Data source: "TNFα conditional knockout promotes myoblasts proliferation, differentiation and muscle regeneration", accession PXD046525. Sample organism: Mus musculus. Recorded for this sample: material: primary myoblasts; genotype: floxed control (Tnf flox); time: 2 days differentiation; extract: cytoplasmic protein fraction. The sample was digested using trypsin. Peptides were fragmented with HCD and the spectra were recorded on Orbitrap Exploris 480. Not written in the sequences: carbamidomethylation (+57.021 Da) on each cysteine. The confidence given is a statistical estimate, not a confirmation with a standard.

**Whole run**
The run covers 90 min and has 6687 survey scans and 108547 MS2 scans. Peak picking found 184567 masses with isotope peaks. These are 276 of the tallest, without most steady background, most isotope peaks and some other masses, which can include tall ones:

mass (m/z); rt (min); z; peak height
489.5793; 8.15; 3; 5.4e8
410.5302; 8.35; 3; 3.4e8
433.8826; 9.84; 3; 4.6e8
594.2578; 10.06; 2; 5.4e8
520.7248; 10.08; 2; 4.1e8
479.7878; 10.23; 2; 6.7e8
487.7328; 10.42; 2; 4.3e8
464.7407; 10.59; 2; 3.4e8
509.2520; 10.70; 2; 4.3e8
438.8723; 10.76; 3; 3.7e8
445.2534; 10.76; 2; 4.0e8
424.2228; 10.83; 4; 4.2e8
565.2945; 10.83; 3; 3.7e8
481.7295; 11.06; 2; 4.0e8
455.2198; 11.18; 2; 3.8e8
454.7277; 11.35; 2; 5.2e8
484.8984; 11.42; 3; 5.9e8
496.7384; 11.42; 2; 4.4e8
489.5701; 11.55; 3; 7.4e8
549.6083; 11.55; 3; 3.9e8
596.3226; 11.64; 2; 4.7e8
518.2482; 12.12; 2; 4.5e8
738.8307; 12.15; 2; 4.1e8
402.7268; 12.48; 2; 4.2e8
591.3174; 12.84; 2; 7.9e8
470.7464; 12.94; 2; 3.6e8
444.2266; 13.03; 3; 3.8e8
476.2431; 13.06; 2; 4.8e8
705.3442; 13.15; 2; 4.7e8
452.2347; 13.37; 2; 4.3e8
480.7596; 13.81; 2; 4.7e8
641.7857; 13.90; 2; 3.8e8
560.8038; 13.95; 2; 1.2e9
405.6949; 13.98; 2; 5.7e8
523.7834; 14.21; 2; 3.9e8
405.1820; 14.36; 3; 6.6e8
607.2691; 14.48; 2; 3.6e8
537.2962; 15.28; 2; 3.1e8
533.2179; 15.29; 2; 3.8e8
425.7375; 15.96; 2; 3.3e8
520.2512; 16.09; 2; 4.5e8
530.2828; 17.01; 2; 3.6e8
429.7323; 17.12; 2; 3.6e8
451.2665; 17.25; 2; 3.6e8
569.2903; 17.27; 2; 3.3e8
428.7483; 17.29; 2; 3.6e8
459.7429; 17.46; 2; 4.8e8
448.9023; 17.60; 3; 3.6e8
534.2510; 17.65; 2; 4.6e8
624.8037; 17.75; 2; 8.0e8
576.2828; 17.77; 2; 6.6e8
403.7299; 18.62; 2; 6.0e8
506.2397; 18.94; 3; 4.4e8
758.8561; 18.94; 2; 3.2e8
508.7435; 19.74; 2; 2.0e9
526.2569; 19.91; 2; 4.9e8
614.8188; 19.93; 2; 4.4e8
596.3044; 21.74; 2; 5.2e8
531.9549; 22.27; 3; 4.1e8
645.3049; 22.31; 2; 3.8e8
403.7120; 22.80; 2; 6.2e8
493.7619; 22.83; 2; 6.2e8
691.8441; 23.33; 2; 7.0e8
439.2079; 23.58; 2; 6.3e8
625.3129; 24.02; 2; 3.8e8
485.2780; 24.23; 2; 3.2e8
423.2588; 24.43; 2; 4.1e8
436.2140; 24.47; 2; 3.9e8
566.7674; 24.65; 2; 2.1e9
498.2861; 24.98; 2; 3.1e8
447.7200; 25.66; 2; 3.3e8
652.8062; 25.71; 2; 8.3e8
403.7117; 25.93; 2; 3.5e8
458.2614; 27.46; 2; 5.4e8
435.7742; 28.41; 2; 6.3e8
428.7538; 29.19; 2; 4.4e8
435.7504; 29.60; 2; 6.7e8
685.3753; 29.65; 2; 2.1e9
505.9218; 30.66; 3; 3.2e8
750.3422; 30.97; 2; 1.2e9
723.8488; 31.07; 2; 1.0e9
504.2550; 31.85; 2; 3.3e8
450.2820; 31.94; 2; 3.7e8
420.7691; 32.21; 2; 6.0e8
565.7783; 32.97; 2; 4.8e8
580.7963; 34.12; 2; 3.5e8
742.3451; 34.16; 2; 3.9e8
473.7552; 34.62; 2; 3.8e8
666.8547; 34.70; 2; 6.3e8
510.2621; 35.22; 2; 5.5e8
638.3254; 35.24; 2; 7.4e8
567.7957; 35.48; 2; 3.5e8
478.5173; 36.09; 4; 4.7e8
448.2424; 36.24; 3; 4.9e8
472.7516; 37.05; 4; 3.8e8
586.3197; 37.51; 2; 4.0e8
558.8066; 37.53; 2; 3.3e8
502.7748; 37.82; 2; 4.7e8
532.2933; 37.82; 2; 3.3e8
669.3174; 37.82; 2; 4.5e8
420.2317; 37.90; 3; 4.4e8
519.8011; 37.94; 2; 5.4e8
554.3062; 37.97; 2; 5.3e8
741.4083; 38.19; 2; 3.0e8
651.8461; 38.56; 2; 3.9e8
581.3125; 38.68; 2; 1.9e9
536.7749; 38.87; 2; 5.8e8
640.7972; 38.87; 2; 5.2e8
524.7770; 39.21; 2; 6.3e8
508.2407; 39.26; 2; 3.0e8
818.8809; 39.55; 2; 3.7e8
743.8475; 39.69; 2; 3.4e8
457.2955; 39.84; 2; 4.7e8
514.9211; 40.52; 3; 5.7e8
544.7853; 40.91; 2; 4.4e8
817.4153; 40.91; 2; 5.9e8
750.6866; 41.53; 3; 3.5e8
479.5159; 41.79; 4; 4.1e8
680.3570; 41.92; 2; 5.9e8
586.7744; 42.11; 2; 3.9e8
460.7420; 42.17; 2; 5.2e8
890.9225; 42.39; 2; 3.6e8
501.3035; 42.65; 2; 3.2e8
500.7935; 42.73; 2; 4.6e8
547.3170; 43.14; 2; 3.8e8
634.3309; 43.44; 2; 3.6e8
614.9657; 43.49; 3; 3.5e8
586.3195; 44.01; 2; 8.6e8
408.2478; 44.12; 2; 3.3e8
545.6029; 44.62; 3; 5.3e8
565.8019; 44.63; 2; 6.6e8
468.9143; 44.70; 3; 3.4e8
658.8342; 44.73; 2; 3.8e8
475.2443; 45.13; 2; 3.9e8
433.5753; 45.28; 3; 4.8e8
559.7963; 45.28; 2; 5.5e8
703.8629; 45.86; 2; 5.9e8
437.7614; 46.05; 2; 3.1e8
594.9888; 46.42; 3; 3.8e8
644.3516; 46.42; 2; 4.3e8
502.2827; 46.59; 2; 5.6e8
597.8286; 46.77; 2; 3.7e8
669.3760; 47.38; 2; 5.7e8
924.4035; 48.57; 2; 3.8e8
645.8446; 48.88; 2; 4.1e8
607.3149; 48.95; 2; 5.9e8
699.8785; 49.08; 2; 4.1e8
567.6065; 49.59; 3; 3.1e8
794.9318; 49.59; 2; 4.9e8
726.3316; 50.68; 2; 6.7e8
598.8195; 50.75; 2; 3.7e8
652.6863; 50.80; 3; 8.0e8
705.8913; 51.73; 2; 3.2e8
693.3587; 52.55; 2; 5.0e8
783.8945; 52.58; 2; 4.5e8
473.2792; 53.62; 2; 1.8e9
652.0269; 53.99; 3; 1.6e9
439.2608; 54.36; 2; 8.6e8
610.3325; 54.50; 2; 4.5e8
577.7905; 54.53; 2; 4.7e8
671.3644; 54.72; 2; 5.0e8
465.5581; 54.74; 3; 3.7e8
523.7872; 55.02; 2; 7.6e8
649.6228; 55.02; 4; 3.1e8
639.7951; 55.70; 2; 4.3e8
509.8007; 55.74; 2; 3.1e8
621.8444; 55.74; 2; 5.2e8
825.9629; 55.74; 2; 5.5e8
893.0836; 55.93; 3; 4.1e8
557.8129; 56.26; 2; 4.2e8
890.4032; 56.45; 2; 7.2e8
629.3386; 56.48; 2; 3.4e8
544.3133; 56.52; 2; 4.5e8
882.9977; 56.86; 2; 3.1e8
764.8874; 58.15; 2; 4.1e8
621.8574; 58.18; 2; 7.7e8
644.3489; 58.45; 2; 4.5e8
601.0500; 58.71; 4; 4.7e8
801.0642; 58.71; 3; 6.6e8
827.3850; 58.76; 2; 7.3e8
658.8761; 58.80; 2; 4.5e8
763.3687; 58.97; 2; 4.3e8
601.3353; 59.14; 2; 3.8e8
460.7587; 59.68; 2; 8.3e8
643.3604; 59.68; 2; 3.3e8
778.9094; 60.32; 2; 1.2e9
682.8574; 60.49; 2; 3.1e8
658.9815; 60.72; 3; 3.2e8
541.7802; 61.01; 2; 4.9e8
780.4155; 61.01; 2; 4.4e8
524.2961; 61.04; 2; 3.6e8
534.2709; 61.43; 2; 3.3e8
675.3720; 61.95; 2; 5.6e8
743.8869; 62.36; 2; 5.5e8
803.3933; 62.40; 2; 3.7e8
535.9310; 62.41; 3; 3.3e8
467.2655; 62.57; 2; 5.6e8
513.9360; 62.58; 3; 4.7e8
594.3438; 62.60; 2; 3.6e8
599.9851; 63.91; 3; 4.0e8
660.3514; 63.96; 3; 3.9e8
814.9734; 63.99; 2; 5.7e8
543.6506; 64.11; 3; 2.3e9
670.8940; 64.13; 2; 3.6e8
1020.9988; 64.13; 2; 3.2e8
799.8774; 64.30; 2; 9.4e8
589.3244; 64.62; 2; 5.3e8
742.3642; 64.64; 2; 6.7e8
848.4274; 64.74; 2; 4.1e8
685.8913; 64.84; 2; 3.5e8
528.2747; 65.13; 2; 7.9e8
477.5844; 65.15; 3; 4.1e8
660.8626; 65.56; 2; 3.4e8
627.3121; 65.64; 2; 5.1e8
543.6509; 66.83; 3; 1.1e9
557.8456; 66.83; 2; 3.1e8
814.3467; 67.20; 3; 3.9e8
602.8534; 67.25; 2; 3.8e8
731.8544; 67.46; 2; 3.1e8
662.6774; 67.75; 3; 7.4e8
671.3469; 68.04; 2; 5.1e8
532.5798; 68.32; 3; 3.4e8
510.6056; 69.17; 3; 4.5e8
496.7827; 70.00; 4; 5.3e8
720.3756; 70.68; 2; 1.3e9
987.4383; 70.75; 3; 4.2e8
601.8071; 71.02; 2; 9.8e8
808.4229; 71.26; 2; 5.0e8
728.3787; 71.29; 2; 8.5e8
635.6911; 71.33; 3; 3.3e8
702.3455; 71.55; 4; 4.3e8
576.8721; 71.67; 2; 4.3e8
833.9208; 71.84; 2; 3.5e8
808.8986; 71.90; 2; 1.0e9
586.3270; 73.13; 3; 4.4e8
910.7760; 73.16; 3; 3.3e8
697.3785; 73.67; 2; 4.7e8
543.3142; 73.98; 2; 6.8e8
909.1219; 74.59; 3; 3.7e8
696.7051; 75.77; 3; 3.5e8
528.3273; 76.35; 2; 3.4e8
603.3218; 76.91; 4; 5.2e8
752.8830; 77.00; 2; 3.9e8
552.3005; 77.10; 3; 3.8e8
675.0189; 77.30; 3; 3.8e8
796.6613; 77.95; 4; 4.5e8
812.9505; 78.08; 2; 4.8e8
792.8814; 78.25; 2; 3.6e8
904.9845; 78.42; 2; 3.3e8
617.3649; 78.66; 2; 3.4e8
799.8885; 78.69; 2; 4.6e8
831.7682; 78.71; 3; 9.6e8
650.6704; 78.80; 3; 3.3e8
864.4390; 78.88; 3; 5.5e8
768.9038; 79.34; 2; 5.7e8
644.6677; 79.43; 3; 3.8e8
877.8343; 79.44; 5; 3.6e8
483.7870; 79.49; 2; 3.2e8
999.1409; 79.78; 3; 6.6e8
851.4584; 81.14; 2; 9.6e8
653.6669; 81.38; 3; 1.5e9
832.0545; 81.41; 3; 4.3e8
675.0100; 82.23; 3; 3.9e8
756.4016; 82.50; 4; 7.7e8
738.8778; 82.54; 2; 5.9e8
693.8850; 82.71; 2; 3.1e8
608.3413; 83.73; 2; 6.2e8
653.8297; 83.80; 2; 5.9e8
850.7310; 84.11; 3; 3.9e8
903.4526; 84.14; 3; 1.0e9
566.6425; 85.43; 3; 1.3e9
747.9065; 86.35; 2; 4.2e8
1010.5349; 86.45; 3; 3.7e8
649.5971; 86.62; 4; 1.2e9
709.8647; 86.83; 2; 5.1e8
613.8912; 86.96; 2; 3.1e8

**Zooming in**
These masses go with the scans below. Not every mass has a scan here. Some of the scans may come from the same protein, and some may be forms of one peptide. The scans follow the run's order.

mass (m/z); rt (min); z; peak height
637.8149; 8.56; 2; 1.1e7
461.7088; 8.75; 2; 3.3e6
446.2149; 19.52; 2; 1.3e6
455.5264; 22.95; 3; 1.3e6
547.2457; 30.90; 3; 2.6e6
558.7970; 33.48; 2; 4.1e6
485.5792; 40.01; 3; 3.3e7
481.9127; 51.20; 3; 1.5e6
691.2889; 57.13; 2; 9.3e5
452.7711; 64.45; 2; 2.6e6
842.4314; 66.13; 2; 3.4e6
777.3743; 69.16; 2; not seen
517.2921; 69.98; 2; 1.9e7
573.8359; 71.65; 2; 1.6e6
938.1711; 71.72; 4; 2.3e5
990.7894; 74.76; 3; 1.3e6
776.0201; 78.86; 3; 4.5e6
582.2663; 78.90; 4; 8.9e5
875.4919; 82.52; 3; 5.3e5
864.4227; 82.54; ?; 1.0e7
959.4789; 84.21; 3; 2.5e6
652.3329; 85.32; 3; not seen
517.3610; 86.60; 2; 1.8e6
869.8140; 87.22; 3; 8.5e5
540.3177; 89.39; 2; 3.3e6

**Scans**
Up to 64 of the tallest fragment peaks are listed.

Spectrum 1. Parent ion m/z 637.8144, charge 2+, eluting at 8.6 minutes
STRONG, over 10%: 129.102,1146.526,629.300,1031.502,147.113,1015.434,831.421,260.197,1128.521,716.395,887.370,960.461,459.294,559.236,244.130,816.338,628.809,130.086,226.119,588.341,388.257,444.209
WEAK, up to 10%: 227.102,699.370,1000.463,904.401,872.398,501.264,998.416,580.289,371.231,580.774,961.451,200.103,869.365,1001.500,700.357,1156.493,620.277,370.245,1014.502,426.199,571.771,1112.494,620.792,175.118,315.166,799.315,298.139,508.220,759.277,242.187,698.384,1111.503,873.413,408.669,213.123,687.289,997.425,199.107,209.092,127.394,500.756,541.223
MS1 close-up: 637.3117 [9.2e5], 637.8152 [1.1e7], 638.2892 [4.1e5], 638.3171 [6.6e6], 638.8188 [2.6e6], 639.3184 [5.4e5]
Sequences that fit:
1. KDAEDQEAQLK - 99%
Protein: Nuclear migration protein nudC (Nudc, O35685)
Interpreted peaks: y1-H2O 129.102 | y1-NH3 130.086 | y1 147.113 | internal-AQ 200.103 | b2-H2O 226.119 | b2-NH3 227.102 | y2-H2O 242.187 | b2 244.130 | y2 260.197 | b3-NH3 298.139 | b3 315.166 | y3-H2O 370.245 | y3-NH3 371.231 | y3 388.257 | b7(2+) 408.669 | b4-H2O 426.199 | b4 444.209 | y4 459.294 | b9(2+) 508.220 | b5-H2O 541.223 | b5 559.236 | y5 588.341 | precursor-H2O(2+) 628.809 | precursor-NH3(2+) 629.300 | b6 687.289 | y6-H2O 698.384 | y6-NH3 699.370 | y6 716.395 | b7-NH3 799.315 | b7 816.338 | y7 831.421 | b8-H2O 869.365 | b8 887.370 | y8 960.461 | b9-H2O 997.425 | b9-NH3 998.416 | b9 1015.434 | y9 1031.502 | b10-NH3 1111.503 | b10 1128.521 | y10 1146.526

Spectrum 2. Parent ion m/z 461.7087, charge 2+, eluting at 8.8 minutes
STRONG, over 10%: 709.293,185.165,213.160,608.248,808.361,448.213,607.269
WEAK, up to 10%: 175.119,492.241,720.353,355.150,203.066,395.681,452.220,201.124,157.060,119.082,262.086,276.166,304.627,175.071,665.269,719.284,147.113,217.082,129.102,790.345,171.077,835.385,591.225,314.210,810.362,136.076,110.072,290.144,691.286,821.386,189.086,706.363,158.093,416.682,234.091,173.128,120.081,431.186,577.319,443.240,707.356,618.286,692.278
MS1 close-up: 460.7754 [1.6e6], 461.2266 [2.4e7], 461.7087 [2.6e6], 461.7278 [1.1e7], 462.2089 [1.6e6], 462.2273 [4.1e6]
Sequences that fit:
1. SDLDSETR - 90%
Protein: Nuclear migration protein nudC (Nudc, O35685)
Interpreted peaks: y1-NH3 158.093 | a2 175.071 | y1 175.119 | b2 203.066 | y2 276.166 | y4 492.241 | y5 607.269 | y6 720.353 | y7 835.385

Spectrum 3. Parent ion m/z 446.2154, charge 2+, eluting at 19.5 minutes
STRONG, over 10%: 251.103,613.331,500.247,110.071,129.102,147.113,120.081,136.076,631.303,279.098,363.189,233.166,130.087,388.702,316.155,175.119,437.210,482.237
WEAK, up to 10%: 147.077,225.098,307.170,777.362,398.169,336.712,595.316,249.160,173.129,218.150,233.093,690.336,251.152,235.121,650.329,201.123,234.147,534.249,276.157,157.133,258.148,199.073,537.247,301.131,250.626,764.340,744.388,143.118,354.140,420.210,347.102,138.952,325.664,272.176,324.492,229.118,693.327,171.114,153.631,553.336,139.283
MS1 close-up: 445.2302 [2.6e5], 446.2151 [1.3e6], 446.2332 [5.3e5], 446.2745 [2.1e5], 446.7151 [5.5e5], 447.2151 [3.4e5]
Sequences that fit:
1. DYLHSEK - 99%
Protein: RAC-alpha serine/threonine-protein kinase (Akt1, P31750) (or a close relative)
Interpreted peaks: imm(H) 110.071 | y1-H2O 129.102 | y1-NH3 130.087 | imm(Y) 136.076 | y1 147.113 | internal-HS 225.098 | y4(2+) 250.626 | a2 251.103 | internal-LH 251.152 | y2-H2O 258.148 | y2 276.157 | b2 279.098 | y5(2+) 307.170 | internal-HSE 354.140 | y3 363.189 | y6(2+) 388.702 | precursor-H2O(2+) 437.210 | y4-H2O 482.237 | y4 500.247 | y5-H2O 595.316 | y5 613.331

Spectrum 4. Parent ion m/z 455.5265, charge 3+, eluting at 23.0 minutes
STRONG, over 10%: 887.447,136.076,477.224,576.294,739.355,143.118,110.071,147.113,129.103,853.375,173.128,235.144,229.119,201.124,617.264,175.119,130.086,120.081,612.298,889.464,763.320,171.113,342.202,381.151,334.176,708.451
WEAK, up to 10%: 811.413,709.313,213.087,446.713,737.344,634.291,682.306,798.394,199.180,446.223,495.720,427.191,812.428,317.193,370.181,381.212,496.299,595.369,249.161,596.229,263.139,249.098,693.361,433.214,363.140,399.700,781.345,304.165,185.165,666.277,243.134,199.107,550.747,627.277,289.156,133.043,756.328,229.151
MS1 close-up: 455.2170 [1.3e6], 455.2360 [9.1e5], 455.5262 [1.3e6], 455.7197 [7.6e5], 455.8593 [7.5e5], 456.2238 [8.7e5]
Sequences that fit:
1. MDQHPEMDFSK - 99%
Protein: Nuclear migration protein nudC (Nudc, O35685)
Interpreted peaks: imm(H) 110.071 | imm(F) 120.081 | y1-H2O 129.103 | y1-NH3 130.086 | y1 147.113 | y3 381.212 | y7(2+) 427.191 | y8(2+) 495.720 | y9-H2O(2+) 550.747 | y10(2+) 617.264 | y5 627.277 | y6 756.328 | y7 853.375

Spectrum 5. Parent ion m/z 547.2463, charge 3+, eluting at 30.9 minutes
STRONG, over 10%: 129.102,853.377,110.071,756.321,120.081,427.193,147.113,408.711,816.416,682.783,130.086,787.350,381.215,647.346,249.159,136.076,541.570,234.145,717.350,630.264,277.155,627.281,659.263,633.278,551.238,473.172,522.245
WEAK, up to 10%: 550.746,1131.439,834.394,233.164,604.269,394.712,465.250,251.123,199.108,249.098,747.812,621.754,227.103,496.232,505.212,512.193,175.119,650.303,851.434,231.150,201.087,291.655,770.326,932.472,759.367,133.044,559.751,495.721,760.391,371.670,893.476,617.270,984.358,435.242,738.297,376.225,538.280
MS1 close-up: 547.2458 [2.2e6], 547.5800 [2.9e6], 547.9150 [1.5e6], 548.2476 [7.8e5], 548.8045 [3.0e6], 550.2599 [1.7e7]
Compared with scan 4, this peptide measures about 275.16 Da heavier. Recurring here: that scan's y1, y3, y5, y6, y7, y7(2+), y8(2+) and y10(2+).
Sequences that fit:
1. KFMDQHPEMDFSK - 99%
Protein: Nuclear migration protein nudC (Nudc, O35685)
Interpreted peaks: imm(H) 110.071 | imm(F) 120.081 | y1-H2O 129.102 | y1-NH3 130.086 | y1 147.113 | internal-PE-CO 199.108 | internal-PE 227.103 | y2 234.145 | y3 381.215 | y7(2+) 427.193 | internal-PEMD 473.172 | y8(2+) 495.721 | y4 496.232 | b4-NH3 505.212 | internal-MDQH 512.193 | b4 522.245 | precursor-NH3(3+) 541.570 | y9-H2O(2+) 550.746 | y9-NH3(2+) 551.238 | y9(2+) 559.751 | y10(2+) 617.270 | b10-NH3(2+) 621.754 | y5 627.281 | b10(2+) 630.264 | b5-NH3 633.278 | b5 650.303 | y11(2+) 682.783 | b12-H2O(2+) 738.297 | y12-NH3(2+) 747.812 | y6 756.321 | a6 759.367 | b6-NH3 770.326 | b6 787.350 | y7 853.377

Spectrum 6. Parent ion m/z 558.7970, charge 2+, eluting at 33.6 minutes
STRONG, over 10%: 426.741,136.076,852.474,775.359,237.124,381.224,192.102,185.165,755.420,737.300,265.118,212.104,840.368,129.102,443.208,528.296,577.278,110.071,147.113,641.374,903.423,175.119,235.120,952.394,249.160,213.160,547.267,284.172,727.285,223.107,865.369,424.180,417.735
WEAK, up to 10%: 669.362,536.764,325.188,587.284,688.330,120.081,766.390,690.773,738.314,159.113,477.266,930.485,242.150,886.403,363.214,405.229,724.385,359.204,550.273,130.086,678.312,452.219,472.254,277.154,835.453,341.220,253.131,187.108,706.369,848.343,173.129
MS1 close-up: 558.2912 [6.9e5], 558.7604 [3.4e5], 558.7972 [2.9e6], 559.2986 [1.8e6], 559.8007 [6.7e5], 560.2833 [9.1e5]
Sequences that fit:
1. YTPNIFPHK - 99%
Protein: Inorganic pyrophosphatase 2, mitochondrial (Ppa2, Q91VM9)
Interpreted peaks: imm(H) 110.071 | imm(F) 120.081 | y1-H2O 129.102 | y1-NH3 130.086 | imm(Y) 136.076 | y1 147.113 | internal-PN 212.104 | internal-PH 235.120 | a2 237.124 | b2 265.118 | y2 284.172 | internal-PNI 325.188 | y3-H2O 363.214 | y3 381.224 | y7(2+) 426.741 | internal-PNIF 472.254 | y8(2+) 477.266 | y4 528.296 | y5 641.374 | internal-PNIFPH 706.369 | y6 755.420 | y7-NH3 835.453 | y7 852.474

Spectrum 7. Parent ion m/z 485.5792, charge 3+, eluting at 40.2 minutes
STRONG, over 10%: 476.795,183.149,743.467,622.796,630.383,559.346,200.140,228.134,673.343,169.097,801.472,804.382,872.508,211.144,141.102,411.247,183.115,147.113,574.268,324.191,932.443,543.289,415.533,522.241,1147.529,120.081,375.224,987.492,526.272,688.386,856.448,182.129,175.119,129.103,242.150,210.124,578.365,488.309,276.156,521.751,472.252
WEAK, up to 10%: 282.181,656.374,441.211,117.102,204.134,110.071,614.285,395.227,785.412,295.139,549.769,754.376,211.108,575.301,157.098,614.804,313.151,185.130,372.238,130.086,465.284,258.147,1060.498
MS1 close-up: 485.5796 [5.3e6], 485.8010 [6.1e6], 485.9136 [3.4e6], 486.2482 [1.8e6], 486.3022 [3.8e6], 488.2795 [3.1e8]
Sequences that fit:
1. PLPSQQMFDHVR - 99%
Protein: Protein disulfide-isomerase TMX3 (Tmx3, Q8BXZ1)
Interpreted peaks: imm(H) 110.071 | imm(F) 120.081 | y1 175.119 | a2 183.149 | b2 211.144 | internal-PSQ-H2O 295.139 | internal-PSQ 313.151 | b4 395.227 | y3 411.247 | y10(3+) 415.533 | internal-PSQQ 441.211 | y8-H2O(2+) 521.751 | y8-NH3(2+) 522.241 | y4 526.272 | y9(2+) 574.268 | y10-NH3(2+) 614.285 | y10(2+) 622.796 | y5 673.343 | y6 804.382 | y7 932.443 | y8 1060.498 | y9 1147.529

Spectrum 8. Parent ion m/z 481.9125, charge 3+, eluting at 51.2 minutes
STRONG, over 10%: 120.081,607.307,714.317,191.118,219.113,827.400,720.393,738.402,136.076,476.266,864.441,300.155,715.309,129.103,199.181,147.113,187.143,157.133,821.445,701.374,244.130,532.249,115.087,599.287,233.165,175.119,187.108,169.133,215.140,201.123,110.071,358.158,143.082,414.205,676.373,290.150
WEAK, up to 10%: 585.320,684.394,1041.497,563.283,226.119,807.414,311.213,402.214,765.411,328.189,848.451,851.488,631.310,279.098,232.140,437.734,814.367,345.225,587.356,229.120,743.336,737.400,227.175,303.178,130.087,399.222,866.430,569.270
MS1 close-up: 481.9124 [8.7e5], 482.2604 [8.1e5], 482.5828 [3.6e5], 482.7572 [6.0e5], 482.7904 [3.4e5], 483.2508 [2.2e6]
Sequences that fit:
1. AFALDVIN[+0.9840]SAHER - 99%
Protein: Inorganic pyrophosphatase 2, mitochondrial (Ppa2, Q91VM9)
Interpreted peaks: imm(H) 110.071 | imm(F) 120.081 | y1 175.119 | a2 191.118 | b2 219.113 | b3 290.150 | internal-ALD 300.155 | internal-LDV 328.189 | internal-ALDV 399.222 | y7(2+) 414.205 | y5 599.287 | y6 714.317 | y7 827.400 | y9 1041.497

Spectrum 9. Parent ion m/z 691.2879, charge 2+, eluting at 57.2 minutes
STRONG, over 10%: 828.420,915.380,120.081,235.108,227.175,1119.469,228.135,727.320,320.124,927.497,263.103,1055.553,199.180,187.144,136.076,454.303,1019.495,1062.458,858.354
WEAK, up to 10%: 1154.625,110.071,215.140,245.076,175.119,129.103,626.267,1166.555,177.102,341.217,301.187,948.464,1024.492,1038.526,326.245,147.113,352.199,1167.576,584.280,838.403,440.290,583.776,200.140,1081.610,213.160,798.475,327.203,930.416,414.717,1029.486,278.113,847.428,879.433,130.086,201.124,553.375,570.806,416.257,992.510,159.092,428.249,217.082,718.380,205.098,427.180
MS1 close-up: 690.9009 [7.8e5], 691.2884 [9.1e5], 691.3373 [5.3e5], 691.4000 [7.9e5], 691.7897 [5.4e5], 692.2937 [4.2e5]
Sequences that fit:
1. DFGFGMTCQYR - 99%
Protein: Chondroitin sulfate N-acetylgalactosaminyltransferase 1 (Csgalnact1, Q8BJQ9)
Interpreted peaks: imm(F) 120.081 | imm(Y) 136.076 | y1 175.119 | a2 235.108 | b2 263.103 | b3 320.124 | y4 626.267 | y5 727.320 | y6 858.354 | y7 915.380 | y8 1062.458 | y9 1119.469

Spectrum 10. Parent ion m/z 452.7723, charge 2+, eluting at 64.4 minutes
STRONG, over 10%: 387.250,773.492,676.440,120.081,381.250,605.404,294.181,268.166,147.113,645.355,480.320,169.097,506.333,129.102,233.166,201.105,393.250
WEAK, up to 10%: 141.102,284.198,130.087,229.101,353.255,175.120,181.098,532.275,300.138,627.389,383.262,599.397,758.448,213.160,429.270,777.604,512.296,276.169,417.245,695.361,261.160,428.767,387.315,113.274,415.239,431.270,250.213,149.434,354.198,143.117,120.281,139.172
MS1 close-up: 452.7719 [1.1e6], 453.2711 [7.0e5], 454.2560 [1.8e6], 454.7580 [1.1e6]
Sequences that fit:
1. MPAVLVFK - 99%
Protein: Protein disulfide-isomerase TMX3 (Tmx3, Q8BXZ1)
Interpreted peaks: imm(F) 120.081 | y1-H2O 129.102 | y1-NH3 130.087 | internal-PA-CO 141.102 | y1 147.113 | internal-PA 169.097 | a2 201.105 | internal-VL 213.160 | b2 229.101 | internal-PAV 268.166 | y2-H2O 276.169 | internal-AVL 284.198 | y2 294.181 | b3 300.138 | internal-PAVL 381.250 | internal-AVLV 383.262 | y7(2+) 387.250 | y3 393.250 | internal-PAVLV 480.320 | y4 506.333 | y5 605.404 | internal-PAVLVF 627.389 | y6 676.440 | y7 773.492

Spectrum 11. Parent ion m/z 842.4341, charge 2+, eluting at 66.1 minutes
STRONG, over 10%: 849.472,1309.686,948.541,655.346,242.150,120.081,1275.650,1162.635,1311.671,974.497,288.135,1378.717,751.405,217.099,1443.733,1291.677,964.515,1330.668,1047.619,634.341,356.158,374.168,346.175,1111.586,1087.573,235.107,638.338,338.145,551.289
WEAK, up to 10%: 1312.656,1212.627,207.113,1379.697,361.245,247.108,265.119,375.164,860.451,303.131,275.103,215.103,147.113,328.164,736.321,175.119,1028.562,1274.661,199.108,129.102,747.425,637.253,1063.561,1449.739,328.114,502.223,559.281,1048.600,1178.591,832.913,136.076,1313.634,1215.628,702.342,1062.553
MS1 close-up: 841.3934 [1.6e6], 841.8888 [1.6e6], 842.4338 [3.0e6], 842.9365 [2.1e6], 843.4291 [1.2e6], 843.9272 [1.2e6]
Sequences that fit:
1. FSASEDVVPEYVTLK - 90%
Protein: Protein disulfide-isomerase TMX3 (Tmx3, Q8BXZ1)
Interpreted peaks: imm(F) 120.081 | y1-H2O 129.102 | imm(Y) 136.076 | y1 147.113 | a2 207.113 | b2-H2O 217.099 | b2 235.107 | b3-H2O 288.135 | y3 361.245 | b4-H2O 375.164 | b6 637.253 | b7 736.321 | y7 849.472 | y8 948.541 | y9 1047.619 | y10 1162.635 | y11-NH3 1274.661 | y11 1291.677 | y12 1378.717 | y13 1449.739

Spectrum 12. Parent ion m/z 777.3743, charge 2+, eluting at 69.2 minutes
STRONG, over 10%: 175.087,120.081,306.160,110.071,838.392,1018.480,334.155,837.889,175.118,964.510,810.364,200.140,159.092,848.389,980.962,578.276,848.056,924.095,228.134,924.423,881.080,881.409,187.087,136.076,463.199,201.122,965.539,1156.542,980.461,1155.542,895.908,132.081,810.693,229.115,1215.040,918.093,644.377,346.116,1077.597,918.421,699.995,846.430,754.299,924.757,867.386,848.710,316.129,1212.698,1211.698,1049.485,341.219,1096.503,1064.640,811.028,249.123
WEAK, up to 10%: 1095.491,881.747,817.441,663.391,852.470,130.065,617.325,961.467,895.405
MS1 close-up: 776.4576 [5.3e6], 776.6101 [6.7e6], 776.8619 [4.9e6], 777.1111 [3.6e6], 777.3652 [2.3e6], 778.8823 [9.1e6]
Sequences that fit:
1. CGQMIFAQALVCR - 90%
Protein: Cysteine protease ATG4B (Atg4b, Q8BGE6)
Interpreted peaks: imm(F) 120.081 | y1 175.118 | b3 346.116 | y7 817.441 | y8 964.510 | y9 1077.597
Probably co-isolated: FWEVISDEHGIDPTGTYHGDSDLQLDR (4+), giving b2 334.155 | b3 463.199 | y5 644.377 | y8 961.467 | y9 1018.480 | y10 1155.542

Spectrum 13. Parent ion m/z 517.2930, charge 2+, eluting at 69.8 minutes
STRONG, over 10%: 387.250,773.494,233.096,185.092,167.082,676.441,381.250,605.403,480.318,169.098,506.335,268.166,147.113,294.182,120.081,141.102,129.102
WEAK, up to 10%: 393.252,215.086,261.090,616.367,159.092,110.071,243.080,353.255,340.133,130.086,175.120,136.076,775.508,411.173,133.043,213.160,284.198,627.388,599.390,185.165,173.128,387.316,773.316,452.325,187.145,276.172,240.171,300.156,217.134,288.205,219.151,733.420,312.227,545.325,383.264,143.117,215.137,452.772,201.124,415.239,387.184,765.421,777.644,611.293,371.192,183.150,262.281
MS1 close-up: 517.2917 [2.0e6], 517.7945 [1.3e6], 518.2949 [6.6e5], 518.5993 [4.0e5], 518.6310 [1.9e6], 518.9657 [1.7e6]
Compared with scan 10, this peptide measures about 129.04 Da heavier. Shared peaks include scan 10's y1, y2, y3, y4, y5, y6, y7 and y7(2+).
Sequences that fit:
1. EMPAVLVFK - 99%
Protein: Protein disulfide-isomerase TMX3 (Tmx3, Q8BXZ1)
Interpreted peaks: imm(F) 120.081 | y1-H2O 129.102 | y1-NH3 130.086 | internal-PA-CO 141.102 | y1 147.113 | internal-PA 169.098 | internal-VL-CO 185.165 | internal-VL 213.160 | a2 233.096 | b2-H2O 243.080 | b2 261.090 | internal-PAV 268.166 | y2-H2O 276.172 | internal-AVL 284.198 | y2 294.182 | internal-VLV 312.227 | b3-H2O 340.133 | internal-PAVL 381.250 | internal-AVLV 383.264 | y7(2+) 387.250 | y3 393.252 | b4-H2O 411.173 | y8(2+) 452.772 | internal-PAVLV 480.318 | y4 506.335 | y5 605.403 | internal-PAVLVF 627.388 | y6 676.441 | y7 773.494

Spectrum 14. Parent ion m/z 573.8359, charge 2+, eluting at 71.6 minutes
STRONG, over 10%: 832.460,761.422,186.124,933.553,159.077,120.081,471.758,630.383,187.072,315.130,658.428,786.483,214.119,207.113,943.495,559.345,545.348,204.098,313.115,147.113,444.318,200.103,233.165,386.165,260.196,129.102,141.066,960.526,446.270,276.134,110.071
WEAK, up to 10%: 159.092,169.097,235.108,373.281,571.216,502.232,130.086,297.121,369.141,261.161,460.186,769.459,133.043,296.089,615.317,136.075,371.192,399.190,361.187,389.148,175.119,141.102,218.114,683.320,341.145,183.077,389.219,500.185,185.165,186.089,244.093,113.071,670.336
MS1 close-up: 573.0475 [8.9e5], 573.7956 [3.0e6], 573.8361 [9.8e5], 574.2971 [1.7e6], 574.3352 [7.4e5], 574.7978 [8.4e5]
Sequences that fit:
1. NVFQLVATVR - 99%
Protein: Probable RNA polymerase II nuclear localization protein SLC7A6OS (Slc7a6os, Q7TPE5)
Interpreted peaks: imm(F) 120.081 | y1 175.119 | a2 186.124 | b2 214.119 | b3 361.187 | internal-FQL 389.219 | y4 446.270 | y6 658.428 | y7-NH3 769.459 | y7 786.483 | y8 933.553

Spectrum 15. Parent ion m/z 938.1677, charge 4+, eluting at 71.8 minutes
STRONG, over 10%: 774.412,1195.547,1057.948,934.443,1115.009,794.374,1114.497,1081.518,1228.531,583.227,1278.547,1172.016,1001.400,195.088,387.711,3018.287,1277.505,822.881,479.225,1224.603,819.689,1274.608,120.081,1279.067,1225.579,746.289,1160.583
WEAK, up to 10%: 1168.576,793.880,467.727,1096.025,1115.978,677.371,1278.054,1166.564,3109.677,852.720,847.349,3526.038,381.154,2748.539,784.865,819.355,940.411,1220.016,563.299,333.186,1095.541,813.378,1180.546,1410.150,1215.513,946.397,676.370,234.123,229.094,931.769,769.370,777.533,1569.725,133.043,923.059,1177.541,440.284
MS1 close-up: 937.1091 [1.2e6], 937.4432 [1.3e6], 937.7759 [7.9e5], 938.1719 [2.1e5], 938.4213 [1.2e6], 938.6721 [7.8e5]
Sequences that fit:
1. GHADMAYTLDSDPCGHCLIINNVNFCPSSGLGTR - 90%
Protein: Caspase-9 (Casp9, Q8C3Q9)
Interpreted peaks: imm(F) 120.081 | imm(C(cam)) 133.043 | b2 195.088 | internal-NN 229.094 | y3 333.186 | b4 381.154 | y8(2+) 387.711 | y9(2+) 467.727 | b6 583.227 | y7 677.371 | b7 746.289 | y8 774.412 | b22(3+) 819.355 | b22(3+) 13C 819.689 | b8 847.349 | y9 934.443 | b18(2+) 1001.400 | b19(2+) 1057.948 | y10 1081.518 | b20(2+) 1114.497 | y11-H2O 1177.541 | y11 1195.547 | b22-NH3(2+) 1220.016 | b22(2+) 1228.531 | b12 1277.505 | b23(2+) 1278.054 | b23(2+) 13C 1278.547

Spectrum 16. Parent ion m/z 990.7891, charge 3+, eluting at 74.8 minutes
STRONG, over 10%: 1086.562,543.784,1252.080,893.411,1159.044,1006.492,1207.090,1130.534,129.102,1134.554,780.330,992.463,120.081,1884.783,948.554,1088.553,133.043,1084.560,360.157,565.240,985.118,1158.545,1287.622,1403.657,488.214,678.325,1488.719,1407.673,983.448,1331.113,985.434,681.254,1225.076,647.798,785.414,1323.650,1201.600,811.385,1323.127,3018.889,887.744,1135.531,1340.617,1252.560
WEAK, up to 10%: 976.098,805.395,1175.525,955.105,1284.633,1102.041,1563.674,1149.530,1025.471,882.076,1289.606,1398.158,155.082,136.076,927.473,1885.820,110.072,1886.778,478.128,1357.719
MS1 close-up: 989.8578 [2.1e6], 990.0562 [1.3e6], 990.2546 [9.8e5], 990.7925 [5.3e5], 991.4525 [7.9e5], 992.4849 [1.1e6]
Sequences that fit:
1. NEDHGQVLLQCLCDSDPPTLLETCR - 99%
Protein: Protein SAAL1 (Saal1, Q9D2C2)
Interpreted peaks: imm(H) 110.072 | imm(C(cam)) 133.043 | internal-CDSD 478.128 | y9(2+) 543.784 | y4 565.240 | b11(2+) 647.798 | y5 678.325 | b6 681.254 | b7 780.330 | b8 893.411 | precursor-NH3(3+) 985.118 | b9 1006.492 | y9 1086.562 | b10 1134.554 | y10 1201.600 | y12 1403.657 | b12 1407.673 | y13 1563.674 | b16 1884.783

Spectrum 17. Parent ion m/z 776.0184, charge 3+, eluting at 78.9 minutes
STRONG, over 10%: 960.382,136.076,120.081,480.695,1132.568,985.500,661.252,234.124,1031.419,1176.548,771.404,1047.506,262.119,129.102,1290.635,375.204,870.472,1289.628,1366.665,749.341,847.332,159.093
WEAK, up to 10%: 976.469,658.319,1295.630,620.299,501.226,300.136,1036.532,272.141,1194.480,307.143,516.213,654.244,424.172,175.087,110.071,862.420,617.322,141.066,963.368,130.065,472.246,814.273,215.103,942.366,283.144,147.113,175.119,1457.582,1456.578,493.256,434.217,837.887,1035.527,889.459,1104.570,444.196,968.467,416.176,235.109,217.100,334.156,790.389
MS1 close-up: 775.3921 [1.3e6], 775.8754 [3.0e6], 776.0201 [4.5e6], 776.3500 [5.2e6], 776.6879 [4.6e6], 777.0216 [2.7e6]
Sequences that fit:
1. KDDIWLVDFYAP[+15.9949]WCGHCK - 90%
Protein: Protein disulfide-isomerase TMX3 (Tmx3, Q8BXZ1)
Interpreted peaks: imm(H) 110.071 | imm(F) 120.081 | y1-H2O 129.102 | imm(Y) 136.076 | y1 147.113 | imm(W) 159.093 | internal-VD 215.103 | internal-YA 235.109 | internal-P[+15.9949]W-CO 272.141 | internal-P[+15.9949]W 300.136 | y2 307.143 | y6(2+) 424.172 | b4 472.246 | y7(2+) 480.695 | b8(2+) 493.256 | y4 501.226 | y8(2+) 516.213 | internal-P[+15.9949]WCGH 654.244 | b5 658.319 | y5 661.252 | b6 771.404 | internal-P[+15.9949]WCGHC 814.273 | y6 847.332 | b7 870.472 | y7 960.382 | b8-NH3 968.467 | b8 985.500 | y8 1031.419 | a9 1104.570 | b9 1132.568 | y9 1194.480 | b10 1295.630 | b11 1366.665 | y11 1456.578 | y11 13C 1457.582

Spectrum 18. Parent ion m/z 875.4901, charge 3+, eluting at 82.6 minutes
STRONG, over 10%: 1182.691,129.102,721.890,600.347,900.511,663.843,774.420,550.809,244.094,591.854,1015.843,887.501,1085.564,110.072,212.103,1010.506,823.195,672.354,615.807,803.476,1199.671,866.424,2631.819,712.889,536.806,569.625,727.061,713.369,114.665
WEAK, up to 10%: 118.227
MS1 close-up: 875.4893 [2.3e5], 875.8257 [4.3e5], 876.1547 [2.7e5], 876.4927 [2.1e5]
Sequences that fit:
1. QDPEAVKPLDHLVPVVLGPMGLTAK - 90%
Protein: Caspase-9 (Casp9, Q8C3Q9)
Interpreted peaks: imm(H) 110.072 | y1-H2O 129.102 | b2 244.094 | y12(2+) 591.854 | b11(2+) 615.807 | b12-NH3(2+) 663.843 | b12(2+) 672.354 | b13-H2O(2+) 712.889 | b13-NH3(2+) 713.369 | b13(2+) 721.890 | y8 774.420 | y9 887.501 | y12 1182.691

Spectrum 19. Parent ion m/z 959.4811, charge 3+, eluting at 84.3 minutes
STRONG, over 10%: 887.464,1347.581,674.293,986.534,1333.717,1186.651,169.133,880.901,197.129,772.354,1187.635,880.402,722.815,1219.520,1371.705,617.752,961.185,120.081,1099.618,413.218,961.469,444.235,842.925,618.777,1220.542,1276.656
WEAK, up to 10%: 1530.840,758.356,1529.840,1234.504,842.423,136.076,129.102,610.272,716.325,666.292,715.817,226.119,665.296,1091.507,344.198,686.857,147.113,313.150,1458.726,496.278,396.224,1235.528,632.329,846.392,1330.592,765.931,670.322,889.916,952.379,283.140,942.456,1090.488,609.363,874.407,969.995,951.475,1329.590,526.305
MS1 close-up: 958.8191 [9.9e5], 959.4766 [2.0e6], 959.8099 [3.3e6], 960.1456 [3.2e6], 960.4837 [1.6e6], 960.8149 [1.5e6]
Sequences that fit:
1. LPGQPHEDSEEQPVFSIVPCVLEAAK - 90%
Protein: Protein SAAL1 (Saal1, Q9D2C2)
Interpreted peaks: imm(F) 120.081 | y1-H2O 129.102 | y1 147.113 | internal-PV-CO 169.133 | internal-PV 197.129 | internal-QP 226.119 | internal-PGQ 283.140 | internal-PVF 344.198 | b4 396.224 | y8(2+) 444.235 | internal-PCVLEA 670.322 | b12(2+) 674.293 | b13(2+) 722.815 | b14(2+) 772.354 | b8 874.407 | b16-H2O(2+) 880.402 | b16-H2O(2+) 13C 880.901 | y8 887.464 | y9 986.534 | b10 1090.488 | y10 1099.618 | y11 1186.651 | b11 1219.520 | y12 1333.717 | b12 1347.581 | y14 1529.840 | y14 13C 1530.840
Probably co-isolated: ADLPVITIDPASPQSPESVDLVNEELK (3+), giving b5 496.278 | b6 609.363 | y5 632.329 | y12 1371.705 | y13 1458.726

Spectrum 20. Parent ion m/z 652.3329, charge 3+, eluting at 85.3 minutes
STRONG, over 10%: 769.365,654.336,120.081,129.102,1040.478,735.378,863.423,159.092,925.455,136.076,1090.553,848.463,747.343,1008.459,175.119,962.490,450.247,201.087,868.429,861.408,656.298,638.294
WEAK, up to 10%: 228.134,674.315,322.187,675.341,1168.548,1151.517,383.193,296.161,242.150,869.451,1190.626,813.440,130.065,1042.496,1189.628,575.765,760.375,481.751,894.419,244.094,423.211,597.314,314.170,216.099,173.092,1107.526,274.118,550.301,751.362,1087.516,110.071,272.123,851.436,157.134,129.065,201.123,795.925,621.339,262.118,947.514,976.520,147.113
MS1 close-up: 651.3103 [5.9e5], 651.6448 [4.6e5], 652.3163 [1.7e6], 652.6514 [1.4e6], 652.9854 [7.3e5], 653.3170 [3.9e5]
Sequences that fit:
1. RQPDSYFNVLNAFLDR - 99%
Protein: Cysteine protease ATG4B (Atg4b, Q8BGE6)
Interpreted peaks: imm(F) 120.081 | imm(Y) 136.076 | y1 175.119 | y4 550.301 | y5 621.339 | y6 735.378 | b6 747.343 | y7 848.463 | b7 894.419 | b8 1008.459 | b9 1107.526 | y10-H2O 1190.626
Probably co-isolated: EALSSWLQDGVDGFQFR (3+), giving b2 201.087 | b3 314.170 | y2 322.187 | y3 450.247 | y4 597.314 | y5 654.336 | b6 674.315 | y6 769.365 | y7 868.429 | y8 925.455 | y9 1040.478 | b10 1087.516 | y10 1168.548

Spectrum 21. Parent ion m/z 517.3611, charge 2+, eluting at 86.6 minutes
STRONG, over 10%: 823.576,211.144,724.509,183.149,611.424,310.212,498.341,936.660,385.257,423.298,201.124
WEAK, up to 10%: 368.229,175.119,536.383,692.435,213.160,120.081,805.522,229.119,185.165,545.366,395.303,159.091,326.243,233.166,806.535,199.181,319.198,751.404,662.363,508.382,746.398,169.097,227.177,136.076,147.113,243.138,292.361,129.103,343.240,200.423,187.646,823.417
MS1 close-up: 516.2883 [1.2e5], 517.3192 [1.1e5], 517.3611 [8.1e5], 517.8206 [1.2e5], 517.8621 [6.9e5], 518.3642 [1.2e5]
Sequences that fit:
1. PLVLLIPLR - 99%
Protein: Cysteine protease ATG4B (Atg4b, Q8BGE6)
Interpreted peaks: y1 175.119 | a2 183.149 | internal-LV-CO 185.165 | internal-LL-CO 199.181 | b2 211.144 | internal-LV 213.160 | internal-LL 227.177 | b3 310.212 | internal-LVL 326.243 | y3-NH3 368.229 | y3 385.257 | a4 395.303 | b4 423.298 | y4 498.341 | b5 536.383 | y5 611.424 | y6 724.509 | y7 823.576 | y8 936.660

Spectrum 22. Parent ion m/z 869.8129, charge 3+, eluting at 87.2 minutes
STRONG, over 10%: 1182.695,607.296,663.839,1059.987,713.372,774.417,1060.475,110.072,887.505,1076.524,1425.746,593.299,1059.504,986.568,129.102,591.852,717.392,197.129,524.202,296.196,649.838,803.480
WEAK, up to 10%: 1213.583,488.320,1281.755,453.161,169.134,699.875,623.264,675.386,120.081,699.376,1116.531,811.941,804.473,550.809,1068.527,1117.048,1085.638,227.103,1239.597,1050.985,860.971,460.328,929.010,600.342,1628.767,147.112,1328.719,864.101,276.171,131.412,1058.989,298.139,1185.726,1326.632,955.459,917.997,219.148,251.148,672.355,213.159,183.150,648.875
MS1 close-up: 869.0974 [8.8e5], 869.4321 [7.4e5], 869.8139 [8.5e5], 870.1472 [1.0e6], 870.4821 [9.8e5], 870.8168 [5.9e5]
Compared with scan 18, this peptide measures about 17.03 Da lighter. The peaks in common include that scan's y8, y9, y12 and y12(2+). Shifted by that mass, divided by the ion's charge: that scan's b11(2+) to 607.296, b12(2+) to 663.839, b13(2+) to 713.372.
Sequences that fit:
1. [-17.0265]-QDPEAVKPLDHLVPVVLGPMGLTAK - 99%
Protein: Caspase-9 (Casp9, Q8C3Q9)
Interpreted peaks: imm(H) 110.072 | y1-H2O 129.102 | y1 147.112 | internal-VP-CO 169.134 | internal-VP 197.129 | internal-LV 213.159 | internal-PE 227.103 | internal-HL 251.148 | internal-VPV 296.196 | internal-PEA 298.139 | b4 453.161 | b5 524.202 | y12(2+) 591.852 | b11(2+) 607.296 | b6 623.264 | b12(2+) 663.839 | internal-PLDHLV 675.386 | y7-H2O 699.376 | b13(2+) 713.372 | y7 717.392 | y8 774.417 | b16(2+) 860.971 | y9 887.505 | y10 986.568 | b10-NH3 1059.504 | b10 1076.524 | y11 1085.638 | y12 1182.695 | b11 1213.583 | y13 1281.755 | b13 1425.746

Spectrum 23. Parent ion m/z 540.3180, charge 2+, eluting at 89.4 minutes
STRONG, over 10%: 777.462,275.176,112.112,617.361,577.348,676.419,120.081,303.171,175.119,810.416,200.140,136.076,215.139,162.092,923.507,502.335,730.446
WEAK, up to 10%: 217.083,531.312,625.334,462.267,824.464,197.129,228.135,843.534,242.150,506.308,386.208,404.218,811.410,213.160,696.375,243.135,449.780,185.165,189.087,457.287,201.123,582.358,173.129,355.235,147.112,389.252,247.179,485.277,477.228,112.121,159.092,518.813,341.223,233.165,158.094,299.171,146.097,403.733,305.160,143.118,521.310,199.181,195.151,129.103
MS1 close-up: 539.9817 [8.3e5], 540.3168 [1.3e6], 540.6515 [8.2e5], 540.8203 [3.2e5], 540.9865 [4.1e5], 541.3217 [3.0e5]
Sequences that fit: no peptide assigned

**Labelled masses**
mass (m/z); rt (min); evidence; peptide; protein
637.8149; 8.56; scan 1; KDAEDQEAQLK; Nudc
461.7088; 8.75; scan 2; SDLDSETR; Nudc
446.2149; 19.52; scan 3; DYLHSEK; Akt1 (or a close relative)
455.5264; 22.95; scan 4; MDQHPEMDFSK; Nudc
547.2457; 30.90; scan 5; KFMDQHPEMDFSK; Nudc
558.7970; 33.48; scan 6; YTPNIFPHK; Ppa2
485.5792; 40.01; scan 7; PLPSQQMFDHVR; Tmx3
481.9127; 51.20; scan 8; AFALDVIN[+0.9840]SAHER; Ppa2
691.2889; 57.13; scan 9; DFGFGMTCQYR; Csgalnact1
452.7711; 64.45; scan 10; MPAVLVFK; Tmx3
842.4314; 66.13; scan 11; FSASEDVVPEYVTLK; Tmx3
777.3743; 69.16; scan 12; CGQMIFAQALVCR; Atg4b
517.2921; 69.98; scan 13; EMPAVLVFK; Tmx3
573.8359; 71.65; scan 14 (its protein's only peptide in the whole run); NVFQLVATVR; Slc7a6os (rests on one peptide)
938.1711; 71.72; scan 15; GHADMAYTLDSDPCGHCLIINNVNFCPSSGLGTR; Casp9
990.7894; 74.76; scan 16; NEDHGQVLLQCLCDSDPPTLLETCR; Saal1
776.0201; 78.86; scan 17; KDDIWLVDFYAP[+15.9949]WCGHCK; Tmx3
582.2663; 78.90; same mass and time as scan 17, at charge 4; KDDIWLVDFYAP[+15.9949]WCGHCK; Tmx3
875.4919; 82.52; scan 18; QDPEAVKPLDHLVPVVLGPMGLTAK; Casp9
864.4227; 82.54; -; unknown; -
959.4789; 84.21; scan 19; LPGQPHEDSEEQPVFSIVPCVLEAAK; Saal1
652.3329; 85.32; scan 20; RQPDSYFNVLNAFLDR; Atg4b
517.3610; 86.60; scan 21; PLVLLIPLR; Atg4b
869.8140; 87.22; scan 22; [-17.0265]-QDPEAVKPLDHLVPVVLGPMGLTAK; Casp9
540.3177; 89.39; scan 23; unknown; -

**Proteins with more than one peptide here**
- Scans 1, 2, 4 and 5: 4 peptides of Nuclear migration protein nudC (Nudc, O35685). These scans cover residues 123-133, 278-285 and 316-328 of its 332 residues.
- Scans 6 and 8: 2 peptides of Inorganic pyrophosphatase 2, mitochondrial (Ppa2, Q91VM9). These scans cover residues 123-131 and 257-269 of its 330 residues.
- Scans 7, 10, 11, 13 and 17: 5 peptides of Protein disulfide-isomerase TMX3 (Tmx3, Q8BXZ1). These scans cover residues 43-60, 139-150 and 184-207 of its 456 residues.
- Scans 12, 20 and 21: 3 peptides of Cysteine protease ATG4B (Atg4b, Q8BGE6). These scans cover residues 78-90, 103-118 and 221-229 of its 393 residues.
- Scans 15, 18 and 22: 2 peptides of Caspase-9 (Casp9, Q8C3Q9). These scans cover residues 98-122 and 185-218 of its 454 residues.
- Scans 16 and 19: 2 peptides of Protein SAAL1 (Saal1, Q9D2C2). These scans cover residues 134-158 and 229-254 of its 474 residues.